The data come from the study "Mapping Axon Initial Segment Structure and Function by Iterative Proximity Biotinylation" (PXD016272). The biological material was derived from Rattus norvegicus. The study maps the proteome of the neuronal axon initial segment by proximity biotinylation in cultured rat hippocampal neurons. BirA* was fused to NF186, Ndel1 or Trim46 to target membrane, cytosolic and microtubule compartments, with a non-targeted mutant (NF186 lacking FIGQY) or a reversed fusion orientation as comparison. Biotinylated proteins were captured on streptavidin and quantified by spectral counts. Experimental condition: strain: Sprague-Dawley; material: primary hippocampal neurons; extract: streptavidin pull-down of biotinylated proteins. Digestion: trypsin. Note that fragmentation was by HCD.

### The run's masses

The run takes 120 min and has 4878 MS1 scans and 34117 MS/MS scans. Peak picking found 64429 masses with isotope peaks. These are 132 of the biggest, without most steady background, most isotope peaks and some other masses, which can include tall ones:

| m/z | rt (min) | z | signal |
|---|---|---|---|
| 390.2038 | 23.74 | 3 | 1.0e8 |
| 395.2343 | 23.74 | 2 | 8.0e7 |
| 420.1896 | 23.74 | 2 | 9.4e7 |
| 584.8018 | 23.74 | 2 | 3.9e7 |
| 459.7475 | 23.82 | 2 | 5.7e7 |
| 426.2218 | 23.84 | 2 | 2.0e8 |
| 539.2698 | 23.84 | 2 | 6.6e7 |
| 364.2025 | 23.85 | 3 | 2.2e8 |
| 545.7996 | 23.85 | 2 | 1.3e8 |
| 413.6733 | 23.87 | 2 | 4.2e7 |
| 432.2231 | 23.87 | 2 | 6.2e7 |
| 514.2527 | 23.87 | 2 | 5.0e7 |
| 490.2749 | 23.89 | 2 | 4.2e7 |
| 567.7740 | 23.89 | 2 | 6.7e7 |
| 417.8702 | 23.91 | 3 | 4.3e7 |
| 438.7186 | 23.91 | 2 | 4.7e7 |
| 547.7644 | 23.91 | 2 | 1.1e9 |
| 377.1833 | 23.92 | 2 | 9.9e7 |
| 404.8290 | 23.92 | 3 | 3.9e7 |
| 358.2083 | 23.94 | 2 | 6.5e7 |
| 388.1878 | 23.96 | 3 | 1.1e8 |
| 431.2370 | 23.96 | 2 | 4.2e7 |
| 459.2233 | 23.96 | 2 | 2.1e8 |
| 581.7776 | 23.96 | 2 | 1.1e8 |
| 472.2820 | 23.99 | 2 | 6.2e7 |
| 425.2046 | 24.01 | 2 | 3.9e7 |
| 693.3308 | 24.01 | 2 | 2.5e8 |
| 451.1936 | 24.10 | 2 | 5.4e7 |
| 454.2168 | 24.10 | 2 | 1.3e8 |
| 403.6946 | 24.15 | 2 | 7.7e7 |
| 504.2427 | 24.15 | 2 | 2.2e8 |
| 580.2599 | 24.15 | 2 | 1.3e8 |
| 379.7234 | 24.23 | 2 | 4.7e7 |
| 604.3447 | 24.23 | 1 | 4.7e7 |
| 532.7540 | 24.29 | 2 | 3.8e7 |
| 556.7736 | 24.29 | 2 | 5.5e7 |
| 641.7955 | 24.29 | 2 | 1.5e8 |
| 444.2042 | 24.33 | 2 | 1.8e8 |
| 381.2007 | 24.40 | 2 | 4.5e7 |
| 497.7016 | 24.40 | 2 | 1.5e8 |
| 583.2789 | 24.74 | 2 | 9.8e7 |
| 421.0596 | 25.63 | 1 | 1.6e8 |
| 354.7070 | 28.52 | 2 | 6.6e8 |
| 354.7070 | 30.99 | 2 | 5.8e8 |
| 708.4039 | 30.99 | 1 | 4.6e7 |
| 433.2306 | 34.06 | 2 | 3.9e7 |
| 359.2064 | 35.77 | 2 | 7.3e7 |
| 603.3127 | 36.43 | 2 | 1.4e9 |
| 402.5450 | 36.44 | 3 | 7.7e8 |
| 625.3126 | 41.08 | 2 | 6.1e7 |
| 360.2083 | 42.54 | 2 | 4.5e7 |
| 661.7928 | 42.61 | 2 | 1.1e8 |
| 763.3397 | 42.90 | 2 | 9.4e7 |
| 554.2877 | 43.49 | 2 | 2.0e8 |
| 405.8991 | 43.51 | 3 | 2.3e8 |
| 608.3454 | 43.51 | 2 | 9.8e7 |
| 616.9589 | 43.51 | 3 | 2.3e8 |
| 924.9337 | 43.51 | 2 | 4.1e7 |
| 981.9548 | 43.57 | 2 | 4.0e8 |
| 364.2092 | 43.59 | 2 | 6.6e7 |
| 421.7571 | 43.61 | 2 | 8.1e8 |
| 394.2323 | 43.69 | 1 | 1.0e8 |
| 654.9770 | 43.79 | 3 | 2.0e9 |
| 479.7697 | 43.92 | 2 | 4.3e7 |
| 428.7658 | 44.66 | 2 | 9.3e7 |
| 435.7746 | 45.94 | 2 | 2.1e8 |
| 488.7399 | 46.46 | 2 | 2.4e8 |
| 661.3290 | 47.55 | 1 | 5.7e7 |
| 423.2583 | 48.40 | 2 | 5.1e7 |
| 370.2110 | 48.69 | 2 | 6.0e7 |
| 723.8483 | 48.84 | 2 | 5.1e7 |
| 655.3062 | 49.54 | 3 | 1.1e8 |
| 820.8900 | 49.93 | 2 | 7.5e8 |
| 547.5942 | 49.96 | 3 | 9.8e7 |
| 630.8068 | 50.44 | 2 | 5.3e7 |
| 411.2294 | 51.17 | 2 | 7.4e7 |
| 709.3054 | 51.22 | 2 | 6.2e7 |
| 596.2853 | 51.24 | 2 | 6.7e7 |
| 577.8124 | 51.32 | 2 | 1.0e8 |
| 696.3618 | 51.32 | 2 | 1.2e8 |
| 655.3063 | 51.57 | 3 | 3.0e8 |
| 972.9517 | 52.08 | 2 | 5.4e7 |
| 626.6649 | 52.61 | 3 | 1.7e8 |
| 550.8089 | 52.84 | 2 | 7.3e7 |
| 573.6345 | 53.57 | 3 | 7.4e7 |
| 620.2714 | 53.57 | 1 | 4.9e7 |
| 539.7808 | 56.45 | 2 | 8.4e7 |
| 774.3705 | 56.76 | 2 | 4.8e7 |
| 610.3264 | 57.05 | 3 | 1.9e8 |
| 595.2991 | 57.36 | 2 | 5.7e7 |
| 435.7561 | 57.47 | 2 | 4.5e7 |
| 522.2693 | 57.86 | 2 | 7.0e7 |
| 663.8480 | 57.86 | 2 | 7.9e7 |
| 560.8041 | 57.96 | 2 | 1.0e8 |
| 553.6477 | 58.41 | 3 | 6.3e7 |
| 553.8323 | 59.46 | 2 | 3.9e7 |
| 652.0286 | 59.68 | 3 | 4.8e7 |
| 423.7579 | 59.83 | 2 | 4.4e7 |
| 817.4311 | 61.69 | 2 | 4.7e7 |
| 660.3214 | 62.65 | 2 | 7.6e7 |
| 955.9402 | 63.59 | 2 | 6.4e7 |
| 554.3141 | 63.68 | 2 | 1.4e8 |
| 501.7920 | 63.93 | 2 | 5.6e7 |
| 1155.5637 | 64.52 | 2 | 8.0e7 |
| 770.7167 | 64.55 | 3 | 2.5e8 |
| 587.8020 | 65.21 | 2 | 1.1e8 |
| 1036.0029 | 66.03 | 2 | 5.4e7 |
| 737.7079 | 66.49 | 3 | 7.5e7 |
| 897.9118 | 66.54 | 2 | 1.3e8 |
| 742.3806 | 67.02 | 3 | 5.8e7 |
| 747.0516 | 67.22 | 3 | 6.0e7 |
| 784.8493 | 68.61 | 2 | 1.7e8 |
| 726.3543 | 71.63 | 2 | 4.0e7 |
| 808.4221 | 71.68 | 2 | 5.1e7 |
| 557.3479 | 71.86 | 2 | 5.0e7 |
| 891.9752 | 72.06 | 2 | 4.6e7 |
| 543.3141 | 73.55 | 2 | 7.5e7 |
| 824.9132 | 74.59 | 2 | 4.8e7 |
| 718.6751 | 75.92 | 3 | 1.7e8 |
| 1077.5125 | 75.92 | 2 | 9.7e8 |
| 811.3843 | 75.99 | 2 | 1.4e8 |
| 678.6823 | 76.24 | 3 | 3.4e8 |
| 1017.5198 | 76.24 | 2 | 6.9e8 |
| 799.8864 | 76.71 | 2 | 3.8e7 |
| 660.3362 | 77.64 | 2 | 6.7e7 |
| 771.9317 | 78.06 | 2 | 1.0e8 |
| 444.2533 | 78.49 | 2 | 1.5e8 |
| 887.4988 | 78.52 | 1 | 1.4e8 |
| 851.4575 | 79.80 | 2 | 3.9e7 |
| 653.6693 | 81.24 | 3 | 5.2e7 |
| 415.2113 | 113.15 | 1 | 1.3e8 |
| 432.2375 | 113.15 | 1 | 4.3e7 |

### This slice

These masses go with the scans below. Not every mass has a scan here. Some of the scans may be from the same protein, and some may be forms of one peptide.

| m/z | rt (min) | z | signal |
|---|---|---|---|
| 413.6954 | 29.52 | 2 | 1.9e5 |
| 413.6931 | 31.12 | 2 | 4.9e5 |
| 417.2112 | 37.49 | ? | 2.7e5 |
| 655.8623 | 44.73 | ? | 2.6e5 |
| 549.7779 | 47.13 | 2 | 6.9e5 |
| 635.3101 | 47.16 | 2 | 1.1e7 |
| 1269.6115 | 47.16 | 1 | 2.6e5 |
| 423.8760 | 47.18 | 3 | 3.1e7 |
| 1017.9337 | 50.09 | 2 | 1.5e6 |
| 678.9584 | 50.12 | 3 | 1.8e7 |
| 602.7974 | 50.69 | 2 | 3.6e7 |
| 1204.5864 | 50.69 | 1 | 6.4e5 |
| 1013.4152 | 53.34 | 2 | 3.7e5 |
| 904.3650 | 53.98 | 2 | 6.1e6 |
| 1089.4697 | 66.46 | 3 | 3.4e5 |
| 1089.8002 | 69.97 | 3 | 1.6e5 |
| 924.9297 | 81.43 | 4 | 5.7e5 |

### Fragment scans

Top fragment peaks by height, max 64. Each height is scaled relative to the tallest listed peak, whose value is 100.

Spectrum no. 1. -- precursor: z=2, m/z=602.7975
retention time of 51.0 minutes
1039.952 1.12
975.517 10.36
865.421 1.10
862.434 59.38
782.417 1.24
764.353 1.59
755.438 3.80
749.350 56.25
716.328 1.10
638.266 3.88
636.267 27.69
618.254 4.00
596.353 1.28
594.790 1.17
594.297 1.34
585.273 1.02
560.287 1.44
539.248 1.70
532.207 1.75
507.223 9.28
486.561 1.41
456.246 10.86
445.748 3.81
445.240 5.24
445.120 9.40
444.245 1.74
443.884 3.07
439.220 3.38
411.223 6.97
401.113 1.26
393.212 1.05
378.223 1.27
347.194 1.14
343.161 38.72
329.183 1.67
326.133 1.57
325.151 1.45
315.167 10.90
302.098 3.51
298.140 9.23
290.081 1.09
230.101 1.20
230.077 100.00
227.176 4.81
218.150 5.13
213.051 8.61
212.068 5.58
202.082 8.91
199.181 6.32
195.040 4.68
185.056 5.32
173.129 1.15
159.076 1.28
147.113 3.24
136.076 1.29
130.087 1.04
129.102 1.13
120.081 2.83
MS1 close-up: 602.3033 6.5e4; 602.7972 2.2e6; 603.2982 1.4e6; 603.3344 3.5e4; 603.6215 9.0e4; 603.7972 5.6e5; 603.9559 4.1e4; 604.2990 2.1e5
First choice: DNILIEC[Carbamidomethyl]EAK
Certainty: 99%
From: Neurofascin (Nfasc, P97685)
Fragment matches: {"y1": 147.113, "y2": 218.150, "y3": 347.194, "y4": 507.223, "y5": 636.267, "y6": 749.350, "y7": 862.434, "y8": 975.517, "b2": 230.077, "b3": 343.161, "b4": 456.246, "y1-H2O": 129.102, "y1-NH3": 130.087, "y3-H2O": 329.183, "y5-H2O": 618.254, "b2-H2O": 212.068, "b2-NH3": 213.051, "b3-H2O": 325.151, "b3-NH3": 326.133, "b4-NH3": 439.220, "a2": 202.082, "a3": 315.167, "internal IL-CO": 199.181, "internal IL": 227.176, "internal EC[Carbamidomethyl]": 290.081, "internal IEC[Carbamidomethyl]E": 532.207}

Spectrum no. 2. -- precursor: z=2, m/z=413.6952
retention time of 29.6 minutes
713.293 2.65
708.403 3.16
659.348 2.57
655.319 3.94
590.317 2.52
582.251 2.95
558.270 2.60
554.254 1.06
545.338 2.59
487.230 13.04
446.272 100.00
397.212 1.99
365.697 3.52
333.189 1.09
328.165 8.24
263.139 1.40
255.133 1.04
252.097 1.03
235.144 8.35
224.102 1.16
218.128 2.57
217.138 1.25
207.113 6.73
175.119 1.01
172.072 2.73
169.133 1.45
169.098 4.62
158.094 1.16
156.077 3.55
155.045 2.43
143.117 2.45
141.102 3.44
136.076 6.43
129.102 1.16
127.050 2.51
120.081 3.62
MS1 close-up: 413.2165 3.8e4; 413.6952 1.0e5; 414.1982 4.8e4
First choice: GNPAPSFH
Certainty: 98%
From: Neurofascin (Nfasc, P97685)
Fragment matches: {"y1": 156.077, "y4": 487.230, "y5": 558.270, "y6": 655.319, "y6^2": 328.165, "b2": 172.072, "b2-NH3": 155.045, "b3-NH3": 252.097, "F immonium": 120.081}

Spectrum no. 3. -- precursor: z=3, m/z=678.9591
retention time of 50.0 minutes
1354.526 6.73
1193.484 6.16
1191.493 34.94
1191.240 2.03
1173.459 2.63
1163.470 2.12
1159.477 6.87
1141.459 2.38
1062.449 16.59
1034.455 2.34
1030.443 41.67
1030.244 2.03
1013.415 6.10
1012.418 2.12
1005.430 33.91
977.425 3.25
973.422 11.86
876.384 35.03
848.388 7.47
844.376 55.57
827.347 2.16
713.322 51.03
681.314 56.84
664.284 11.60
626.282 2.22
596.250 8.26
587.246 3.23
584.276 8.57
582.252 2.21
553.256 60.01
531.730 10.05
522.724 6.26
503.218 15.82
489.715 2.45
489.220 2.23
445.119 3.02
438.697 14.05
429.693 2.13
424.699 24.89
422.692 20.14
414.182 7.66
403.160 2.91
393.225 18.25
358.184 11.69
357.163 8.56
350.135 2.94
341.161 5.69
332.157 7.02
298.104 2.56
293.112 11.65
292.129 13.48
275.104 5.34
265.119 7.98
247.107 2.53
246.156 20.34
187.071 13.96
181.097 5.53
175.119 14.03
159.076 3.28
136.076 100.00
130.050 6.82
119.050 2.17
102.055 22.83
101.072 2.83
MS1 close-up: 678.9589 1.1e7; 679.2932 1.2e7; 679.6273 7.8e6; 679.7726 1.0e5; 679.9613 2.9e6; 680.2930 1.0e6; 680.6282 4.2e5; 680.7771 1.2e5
First choice: SGGRPEEYEGEYQC[Carbamidomethyl]FAR
Certainty: 99%
From: Neurofascin (Nfasc, P97685)
Fragment matches: {"y1": 175.119, "y2": 246.156, "y3": 393.225, "y4": 553.256, "y5": 681.314, "y5^2": 341.161, "y6": 844.376, "y6^2": 422.692, "y7": 973.422, "y8": 1030.443, "y9": 1159.477, "b4": 358.184, "b6": 584.276, "b7": 713.322, "b7^2": 357.163, "b8": 876.384, "b8^2": 438.697, "b9": 1005.430, "b9^2": 503.218, "b10": 1062.449, "b10^2": 531.730, "b11": 1191.493, "b11^2": 596.250, "y5-NH3": 664.284, "y6-NH3": 827.347, "y6-NH3^2": 414.182, "y8-NH3": 1013.415, "b8-H2O^2": 429.693, "b10-H2O^2": 522.724, "b11-H2O^2": 587.246, "a8": 848.388, "a10": 1034.455, "internal EG-CO": 159.076, "internal EG": 187.071, "internal EY-CO": 265.119, "internal EY-H2O": 275.104, "internal YQ": 292.129, "internal EY": 293.112, "internal YEG": 350.135, "Q immonium": 101.072, "E immonium": 102.055, "Y immonium": 136.076}

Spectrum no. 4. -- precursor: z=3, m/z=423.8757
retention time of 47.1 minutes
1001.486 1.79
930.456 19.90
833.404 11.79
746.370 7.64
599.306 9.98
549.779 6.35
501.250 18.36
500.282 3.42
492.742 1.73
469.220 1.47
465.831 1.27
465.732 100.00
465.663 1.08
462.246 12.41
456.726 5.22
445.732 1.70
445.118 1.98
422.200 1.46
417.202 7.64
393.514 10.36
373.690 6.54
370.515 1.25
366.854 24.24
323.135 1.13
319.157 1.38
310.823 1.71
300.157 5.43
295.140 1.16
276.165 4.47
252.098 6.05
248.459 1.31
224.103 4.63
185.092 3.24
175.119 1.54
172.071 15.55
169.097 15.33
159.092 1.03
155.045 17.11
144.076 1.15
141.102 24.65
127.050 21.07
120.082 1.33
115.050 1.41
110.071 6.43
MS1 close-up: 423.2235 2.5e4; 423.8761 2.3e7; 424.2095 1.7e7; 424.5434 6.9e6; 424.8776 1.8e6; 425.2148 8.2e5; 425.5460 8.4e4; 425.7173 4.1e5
Against scan 2, the neutral mass is about 443.23 Da heavier. Recurring here: scan 2's b2. Moved by the same mass, divided by the ion's charge: scan 2's y1 to 599.306 (y4 here), y4 to 930.456 (y7 here), y5 to 1001.486 (y8 here), y6^2 to 549.779 (y9^2 here).
First choice: GNPAPSFHWTR
Certainty: 99%
From: Neurofascin (Nfasc, P97685)
Fragment matches: {"y1": 175.119, "y2": 276.165, "y3": 462.246, "y4": 599.306, "y4^2": 300.157, "y5": 746.370, "y5^2": 373.690, "y6": 833.404, "y6^2": 417.202, "y7": 930.456, "y7^2": 465.732, "y8": 1001.486, "y8^2": 501.250, "y9^2": 549.779, "y9^3": 366.854, "b2": 172.071, "y7-H2O^2": 456.726, "y8-NH3^2": 492.742, "b2-NH3": 155.045, "b3-NH3": 252.098, "b4-NH3": 323.135, "a2": 144.076, "internal PA-CO": 141.102, "internal PA": 169.097, "internal PS": 185.092, "internal PSFH": 469.220, "H immonium": 110.071, "F immonium": 120.082, "W immonium": 159.092}

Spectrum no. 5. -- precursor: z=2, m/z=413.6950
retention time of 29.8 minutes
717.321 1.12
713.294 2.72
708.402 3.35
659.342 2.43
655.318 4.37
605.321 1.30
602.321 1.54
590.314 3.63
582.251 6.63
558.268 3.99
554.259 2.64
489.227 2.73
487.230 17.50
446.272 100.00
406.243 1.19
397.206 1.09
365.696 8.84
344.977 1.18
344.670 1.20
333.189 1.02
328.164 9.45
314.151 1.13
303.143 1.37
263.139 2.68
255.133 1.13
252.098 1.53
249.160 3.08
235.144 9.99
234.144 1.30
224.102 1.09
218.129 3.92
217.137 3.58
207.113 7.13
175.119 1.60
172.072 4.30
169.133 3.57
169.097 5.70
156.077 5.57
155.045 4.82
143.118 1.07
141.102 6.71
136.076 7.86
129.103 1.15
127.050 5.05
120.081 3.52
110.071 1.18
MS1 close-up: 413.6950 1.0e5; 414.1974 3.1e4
The same precursor as scan 2 and at about the same time. The peaks in common include that scan's b2, y1, y4, y5, y6 and y6^2.
First choice: GNPAPSFH
Certainty: 99%
From: Neurofascin (Nfasc, P97685)
Fragment matches: {"y1": 156.077, "y2": 303.143, "y4": 487.230, "y5": 558.268, "y6": 655.318, "y6^2": 328.164, "b2": 172.072, "b2-NH3": 155.045, "b3-NH3": 252.098, "H immonium": 110.071, "F immonium": 120.081}

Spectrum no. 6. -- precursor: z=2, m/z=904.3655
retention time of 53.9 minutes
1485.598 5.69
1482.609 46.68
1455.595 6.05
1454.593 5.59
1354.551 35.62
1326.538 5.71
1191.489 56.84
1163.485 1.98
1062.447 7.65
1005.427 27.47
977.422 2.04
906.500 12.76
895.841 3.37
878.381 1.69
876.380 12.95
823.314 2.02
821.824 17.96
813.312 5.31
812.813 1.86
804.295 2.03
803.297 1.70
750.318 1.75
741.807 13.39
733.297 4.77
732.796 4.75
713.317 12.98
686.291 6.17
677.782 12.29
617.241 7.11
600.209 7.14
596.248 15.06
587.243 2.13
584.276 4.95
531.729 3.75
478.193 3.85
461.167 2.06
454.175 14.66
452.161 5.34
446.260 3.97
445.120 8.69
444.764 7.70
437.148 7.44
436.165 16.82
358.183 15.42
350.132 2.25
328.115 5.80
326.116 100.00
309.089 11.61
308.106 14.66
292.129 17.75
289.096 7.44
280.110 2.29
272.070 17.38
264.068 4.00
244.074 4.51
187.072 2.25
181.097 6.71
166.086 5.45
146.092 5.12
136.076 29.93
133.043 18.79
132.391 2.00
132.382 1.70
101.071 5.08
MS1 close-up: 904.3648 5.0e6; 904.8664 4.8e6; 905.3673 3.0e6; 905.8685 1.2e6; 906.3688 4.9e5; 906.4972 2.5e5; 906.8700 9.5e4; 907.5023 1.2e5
Against scan 3, the neutral mass is about 227.14 Da lighter. Shared peaks include that scan's b6, b7, b8, b9, b10, b10^2, b11 and b11^2. Moved by the same mass: that scan's y3 to 166.086 (y1 here), y4 to 326.116 (y2 here), y5 to 454.175 (y3 here), y6 to 617.241 (y4 here), y8 to 803.297 (y6 here).
First choice: SGGRPEEYEGEYQC[Carbamidomethyl]F
Certainty: 99%
From: Neurofascin (Nfasc, P97685)
Fragment matches: {"y1": 166.086, "y2": 326.116, "y3": 454.175, "y4": 617.241, "y6": 803.297, "b4": 358.183, "b6": 584.276, "b7": 713.317, "b8": 876.380, "b9": 1005.427, "b10": 1062.447, "b10^2": 531.729, "b11": 1191.489, "b11^2": 596.248, "b12": 1354.551, "b12^2": 677.782, "b13": 1482.609, "b13^2": 741.807, "b14^2": 821.824, "y2-H2O": 308.106, "y3-H2O": 436.165, "y3-NH3": 437.148, "y4-NH3": 600.209, "b11-H2O^2": 587.243, "b13-NH3^2": 733.297, "b14-H2O^2": 812.813, "b14-NH3^2": 813.312, "internal EG": 187.072, "internal QC[Carbamidomethyl]": 289.096, "internal YQ": 292.129, "internal YEG": 350.132, "internal YQC[Carbamidomethyl]": 452.161, "internal GEYQ": 478.193, "Q immonium": 101.071, "C(cam) immonium": 133.043, "Y immonium": 136.076}

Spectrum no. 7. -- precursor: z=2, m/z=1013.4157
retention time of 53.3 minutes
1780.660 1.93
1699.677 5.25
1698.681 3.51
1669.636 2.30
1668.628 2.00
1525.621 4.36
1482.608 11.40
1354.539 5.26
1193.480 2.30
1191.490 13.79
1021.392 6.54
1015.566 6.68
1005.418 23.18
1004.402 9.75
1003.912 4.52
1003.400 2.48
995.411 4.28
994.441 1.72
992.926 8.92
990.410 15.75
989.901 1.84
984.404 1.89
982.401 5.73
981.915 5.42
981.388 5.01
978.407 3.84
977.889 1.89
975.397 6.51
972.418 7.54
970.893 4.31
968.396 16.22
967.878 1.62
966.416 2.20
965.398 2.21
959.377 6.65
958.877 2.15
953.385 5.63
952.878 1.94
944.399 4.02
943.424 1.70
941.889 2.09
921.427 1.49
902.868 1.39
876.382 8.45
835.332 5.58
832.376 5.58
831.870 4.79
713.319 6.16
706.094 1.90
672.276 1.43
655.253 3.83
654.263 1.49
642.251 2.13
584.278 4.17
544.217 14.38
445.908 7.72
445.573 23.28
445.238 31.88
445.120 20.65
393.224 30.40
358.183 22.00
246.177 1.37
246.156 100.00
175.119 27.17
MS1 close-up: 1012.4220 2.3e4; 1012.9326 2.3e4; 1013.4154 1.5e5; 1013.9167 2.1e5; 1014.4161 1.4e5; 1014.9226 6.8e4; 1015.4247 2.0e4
Relative to scan 3, this peptide measures about 9.04 Da lighter. Recurring here: scan 3's b6, b7, b8, b9, b11, y1, y2 and y3. Shifted by that mass: that scan's y4 to 544.217, y5 to 672.276, y6 to 835.332, y8 to 1021.392.
First choice: SGGRPEEYEGEYQC[Trioxidation]FAR
Certainty: 90%
From: Neurofascin (Nfasc, P97685)
Fragment matches: {"y1": 175.119, "y2": 246.156, "y3": 393.224, "y4": 544.217, "y5": 672.276, "y6": 835.332, "y8": 1021.392, "y13": 1668.628, "b4": 358.183, "b6": 584.278, "b7": 713.319, "b8": 876.382, "b9": 1005.418, "b11": 1191.490, "b12": 1354.539, "b13": 1482.608, "b15": 1780.660, "y5-NH3": 655.253, "y8-H2O": 1003.400, "parent-H2O^2": 1004.402, "y13 13C": 1669.636}

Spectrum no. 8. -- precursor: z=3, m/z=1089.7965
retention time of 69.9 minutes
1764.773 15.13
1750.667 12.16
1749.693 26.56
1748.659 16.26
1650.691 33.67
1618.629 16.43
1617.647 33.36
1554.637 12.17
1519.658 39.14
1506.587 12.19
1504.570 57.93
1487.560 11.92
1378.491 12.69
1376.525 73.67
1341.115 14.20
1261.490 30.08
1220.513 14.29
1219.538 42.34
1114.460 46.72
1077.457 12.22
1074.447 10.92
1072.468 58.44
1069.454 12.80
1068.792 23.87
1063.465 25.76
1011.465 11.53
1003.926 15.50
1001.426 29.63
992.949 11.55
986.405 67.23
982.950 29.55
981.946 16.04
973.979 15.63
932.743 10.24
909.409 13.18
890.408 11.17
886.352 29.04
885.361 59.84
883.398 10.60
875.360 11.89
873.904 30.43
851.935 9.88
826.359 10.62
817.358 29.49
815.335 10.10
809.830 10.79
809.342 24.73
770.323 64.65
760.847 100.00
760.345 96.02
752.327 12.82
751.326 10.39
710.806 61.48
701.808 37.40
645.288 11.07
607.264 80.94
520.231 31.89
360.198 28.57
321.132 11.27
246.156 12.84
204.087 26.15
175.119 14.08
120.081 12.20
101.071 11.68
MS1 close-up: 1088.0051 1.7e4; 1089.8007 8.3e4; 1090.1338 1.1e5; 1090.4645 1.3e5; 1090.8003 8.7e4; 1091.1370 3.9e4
First choice: VSQGHN[Deamidated]GDLYFSNVMLQDM[Oxidation]QTDYSC[Carbamidomethyl]NAR
Certainty: 95%
From: Neurofascin (Nfasc, P97685)
Fragment matches: {"y1": 175.119, "y2": 246.156, "y3": 360.198, "y4": 520.231, "y5": 607.264, "y6": 770.323, "y7": 885.361, "y8": 986.405, "y9": 1114.460, "y10": 1261.490, "y11": 1376.525, "y12": 1504.570, "y13": 1617.647, "y13^2": 809.342, "b9": 909.409, "b10": 1072.468, "b11": 1219.538, "b13^2": 710.806, "b14": 1519.658, "b14^2": 760.345, "b15": 1650.691, "b19^2": 1077.457, "y6-H2O": 752.327, "y12-NH3": 1487.560, "b12-NH3^2": 645.288, "b13-H2O^2": 701.808, "b14-H2O^2": 751.326, "b15-NH3^2": 817.358, "b16-NH3^2": 873.904, "Q immonium": 101.071, "F immonium": 120.081, "b14^2 13C": 760.847}

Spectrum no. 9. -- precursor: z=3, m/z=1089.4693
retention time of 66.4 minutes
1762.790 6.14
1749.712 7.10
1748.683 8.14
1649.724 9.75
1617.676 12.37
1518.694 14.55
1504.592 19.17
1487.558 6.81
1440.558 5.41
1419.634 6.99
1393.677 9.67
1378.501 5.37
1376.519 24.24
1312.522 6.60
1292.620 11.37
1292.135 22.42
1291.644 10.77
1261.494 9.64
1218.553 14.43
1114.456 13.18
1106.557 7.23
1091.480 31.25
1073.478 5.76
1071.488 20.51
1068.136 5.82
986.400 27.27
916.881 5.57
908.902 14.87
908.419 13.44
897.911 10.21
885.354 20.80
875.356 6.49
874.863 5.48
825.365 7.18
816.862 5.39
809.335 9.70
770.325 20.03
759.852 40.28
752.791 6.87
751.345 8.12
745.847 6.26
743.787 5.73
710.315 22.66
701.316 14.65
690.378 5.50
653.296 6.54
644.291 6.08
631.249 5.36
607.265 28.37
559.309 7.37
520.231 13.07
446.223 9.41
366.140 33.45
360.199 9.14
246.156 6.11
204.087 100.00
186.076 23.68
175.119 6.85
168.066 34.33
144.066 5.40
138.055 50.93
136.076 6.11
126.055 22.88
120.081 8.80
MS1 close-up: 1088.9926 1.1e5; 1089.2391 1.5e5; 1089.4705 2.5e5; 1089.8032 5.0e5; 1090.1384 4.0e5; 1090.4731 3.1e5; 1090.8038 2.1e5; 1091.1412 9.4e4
Relative to scan 8, the neutral mass is about 0.98 Da lighter. The peaks in common include that scan's y7, y8, y9, y10, y11, y12, y13 and y13^2. Moved by the same mass, divided by the ion's charge: scan 8's b9 to 908.419, b10 to 1071.488, b11 to 1218.553, b13^2 to 710.315, b14 to 1518.694.
First choice: VSQGHNGDLYFSNVMLQDM[Oxidation]QTDYSC[Carbamidomethyl]NAR
Certainty: 99%
From: Neurofascin (Nfasc, P97685)
Fragment matches: {"y1": 175.119, "y2": 246.156, "y3": 360.199, "y4": 520.231, "y5": 607.265, "y6": 770.325, "y7": 885.354, "y8": 986.400, "y9": 1114.456, "y10": 1261.494, "y10^2": 631.249, "y11": 1376.519, "y12": 1504.592, "y12^2": 752.791, "y13": 1617.676, "y13^2": 809.335, "y14": 1748.683, "y14^2": 874.863, "b9": 908.419, "b10": 1071.488, "b11": 1218.553, "b12^2": 653.296, "b13": 1419.634, "b13^2": 710.315, "b14": 1518.694, "b14^2": 759.852, "b15": 1649.724, "b15^2": 825.365, "y11-CH4SO": 1312.522, "y12-NH3": 1487.558, "y12-H2O^2": 743.787, "b12-H2O^2": 644.291, "b13-H2O^2": 701.316, "b14-NH3^2": 751.345, "b15-NH3^2": 816.862, "parent-CH4SO^3": 1068.136, "F immonium": 120.081, "Y immonium": 136.076}

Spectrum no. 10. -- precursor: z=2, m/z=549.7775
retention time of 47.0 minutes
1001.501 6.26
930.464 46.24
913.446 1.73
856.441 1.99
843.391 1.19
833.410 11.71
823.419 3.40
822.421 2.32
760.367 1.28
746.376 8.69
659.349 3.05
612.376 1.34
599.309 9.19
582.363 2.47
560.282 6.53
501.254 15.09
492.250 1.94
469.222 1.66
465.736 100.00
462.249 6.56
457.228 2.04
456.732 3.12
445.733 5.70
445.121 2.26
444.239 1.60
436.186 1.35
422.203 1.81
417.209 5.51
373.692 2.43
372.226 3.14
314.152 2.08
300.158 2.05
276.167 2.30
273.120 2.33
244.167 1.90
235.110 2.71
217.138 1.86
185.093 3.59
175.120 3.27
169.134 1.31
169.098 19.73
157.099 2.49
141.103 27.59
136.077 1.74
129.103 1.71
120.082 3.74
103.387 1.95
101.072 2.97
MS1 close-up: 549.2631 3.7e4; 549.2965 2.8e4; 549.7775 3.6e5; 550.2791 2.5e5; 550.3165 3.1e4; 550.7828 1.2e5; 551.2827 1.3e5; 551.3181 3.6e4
Relative to scan 4, this peptide measures about 171.06 Da lighter. Recurring here: that scan's y5, y5^2, y6, y6^2, y7, y7^2, y8 and y8^2.
First choice: PAPSFHWTR
Certainty: 99%
From: Neurofascin (Nfasc, P97685)
Fragment matches: {"y1": 175.120, "y2": 276.167, "y3": 462.249, "y4": 599.309, "y4^2": 300.158, "y5": 746.376, "y5^2": 373.692, "y6": 833.410, "y6^2": 417.209, "y7": 930.464, "y7^2": 465.736, "y8": 1001.501, "y8^2": 501.254, "b2": 169.098, "y3-H2O": 444.239, "y7-H2O^2": 456.732, "y8-H2O^2": 492.250, "a2": 141.103, "internal PS-CO": 157.099, "internal PS": 185.093, "internal SF": 235.110, "internal PSFH": 469.222, "F immonium": 120.082}

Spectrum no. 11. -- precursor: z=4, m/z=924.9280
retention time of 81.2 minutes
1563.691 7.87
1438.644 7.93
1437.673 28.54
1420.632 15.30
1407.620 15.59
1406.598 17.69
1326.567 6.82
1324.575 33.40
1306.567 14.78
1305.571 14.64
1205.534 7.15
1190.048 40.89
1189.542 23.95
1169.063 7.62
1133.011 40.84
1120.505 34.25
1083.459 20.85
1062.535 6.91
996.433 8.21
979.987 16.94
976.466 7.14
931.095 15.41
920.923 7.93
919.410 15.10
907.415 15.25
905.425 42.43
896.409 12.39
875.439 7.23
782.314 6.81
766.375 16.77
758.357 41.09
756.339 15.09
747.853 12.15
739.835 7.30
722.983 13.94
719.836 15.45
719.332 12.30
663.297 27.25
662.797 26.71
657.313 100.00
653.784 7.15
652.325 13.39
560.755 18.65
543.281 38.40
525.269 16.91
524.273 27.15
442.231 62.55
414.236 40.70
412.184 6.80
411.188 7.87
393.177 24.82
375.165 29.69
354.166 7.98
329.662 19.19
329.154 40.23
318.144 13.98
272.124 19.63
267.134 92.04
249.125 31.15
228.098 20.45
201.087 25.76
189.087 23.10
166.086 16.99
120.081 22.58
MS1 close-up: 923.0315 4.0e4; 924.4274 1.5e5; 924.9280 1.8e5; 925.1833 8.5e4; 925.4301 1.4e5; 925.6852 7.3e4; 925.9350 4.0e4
First choice: unidentified

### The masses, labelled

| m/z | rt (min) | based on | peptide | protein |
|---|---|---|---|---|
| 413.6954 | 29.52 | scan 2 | GNPAPSFH | Nfasc |
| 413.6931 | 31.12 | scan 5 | GNPAPSFH | Nfasc |
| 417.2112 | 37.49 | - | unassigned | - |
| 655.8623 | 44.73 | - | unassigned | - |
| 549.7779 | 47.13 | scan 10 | PAPSFHWTR | Nfasc |
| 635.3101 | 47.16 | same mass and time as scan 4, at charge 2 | GNPAPSFHWTR | Nfasc |
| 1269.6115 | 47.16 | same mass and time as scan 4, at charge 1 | GNPAPSFHWTR | Nfasc |
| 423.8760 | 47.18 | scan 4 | GNPAPSFHWTR | Nfasc |
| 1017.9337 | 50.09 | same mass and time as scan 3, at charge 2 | SGGRPEEYEGEYQC[Carbamidomethyl]FAR | Nfasc |
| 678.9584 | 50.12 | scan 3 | SGGRPEEYEGEYQC[Carbamidomethyl]FAR | Nfasc |
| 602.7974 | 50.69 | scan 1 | DNILIEC[Carbamidomethyl]EAK | Nfasc |
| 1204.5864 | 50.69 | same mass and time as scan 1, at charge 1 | DNILIEC[Carbamidomethyl]EAK | Nfasc |
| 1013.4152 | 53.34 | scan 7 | SGGRPEEYEGEYQC[Trioxidation]FAR | Nfasc |
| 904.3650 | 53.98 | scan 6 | SGGRPEEYEGEYQC[Carbamidomethyl]F | Nfasc |
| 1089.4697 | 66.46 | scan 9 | VSQGHNGDLYFSNVMLQDM[Oxidation]QTDYSC[Carbamidomethyl]NAR | Nfasc |
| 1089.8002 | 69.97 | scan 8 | VSQGHN[Deamidated]GDLYFSNVMLQDM[Oxidation]QTDYSC[Carbamidomethyl]NAR | Nfasc |
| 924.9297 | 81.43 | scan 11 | unassigned | - |

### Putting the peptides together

- Scans 1, 2, 3, 4, 5, 6, 7, 8, 9 and 10: 7 peptides of Neurofascin (Nfasc, P97685). These scans cover residues 57-77, 105-121 and 189-216 of its 1240 residues.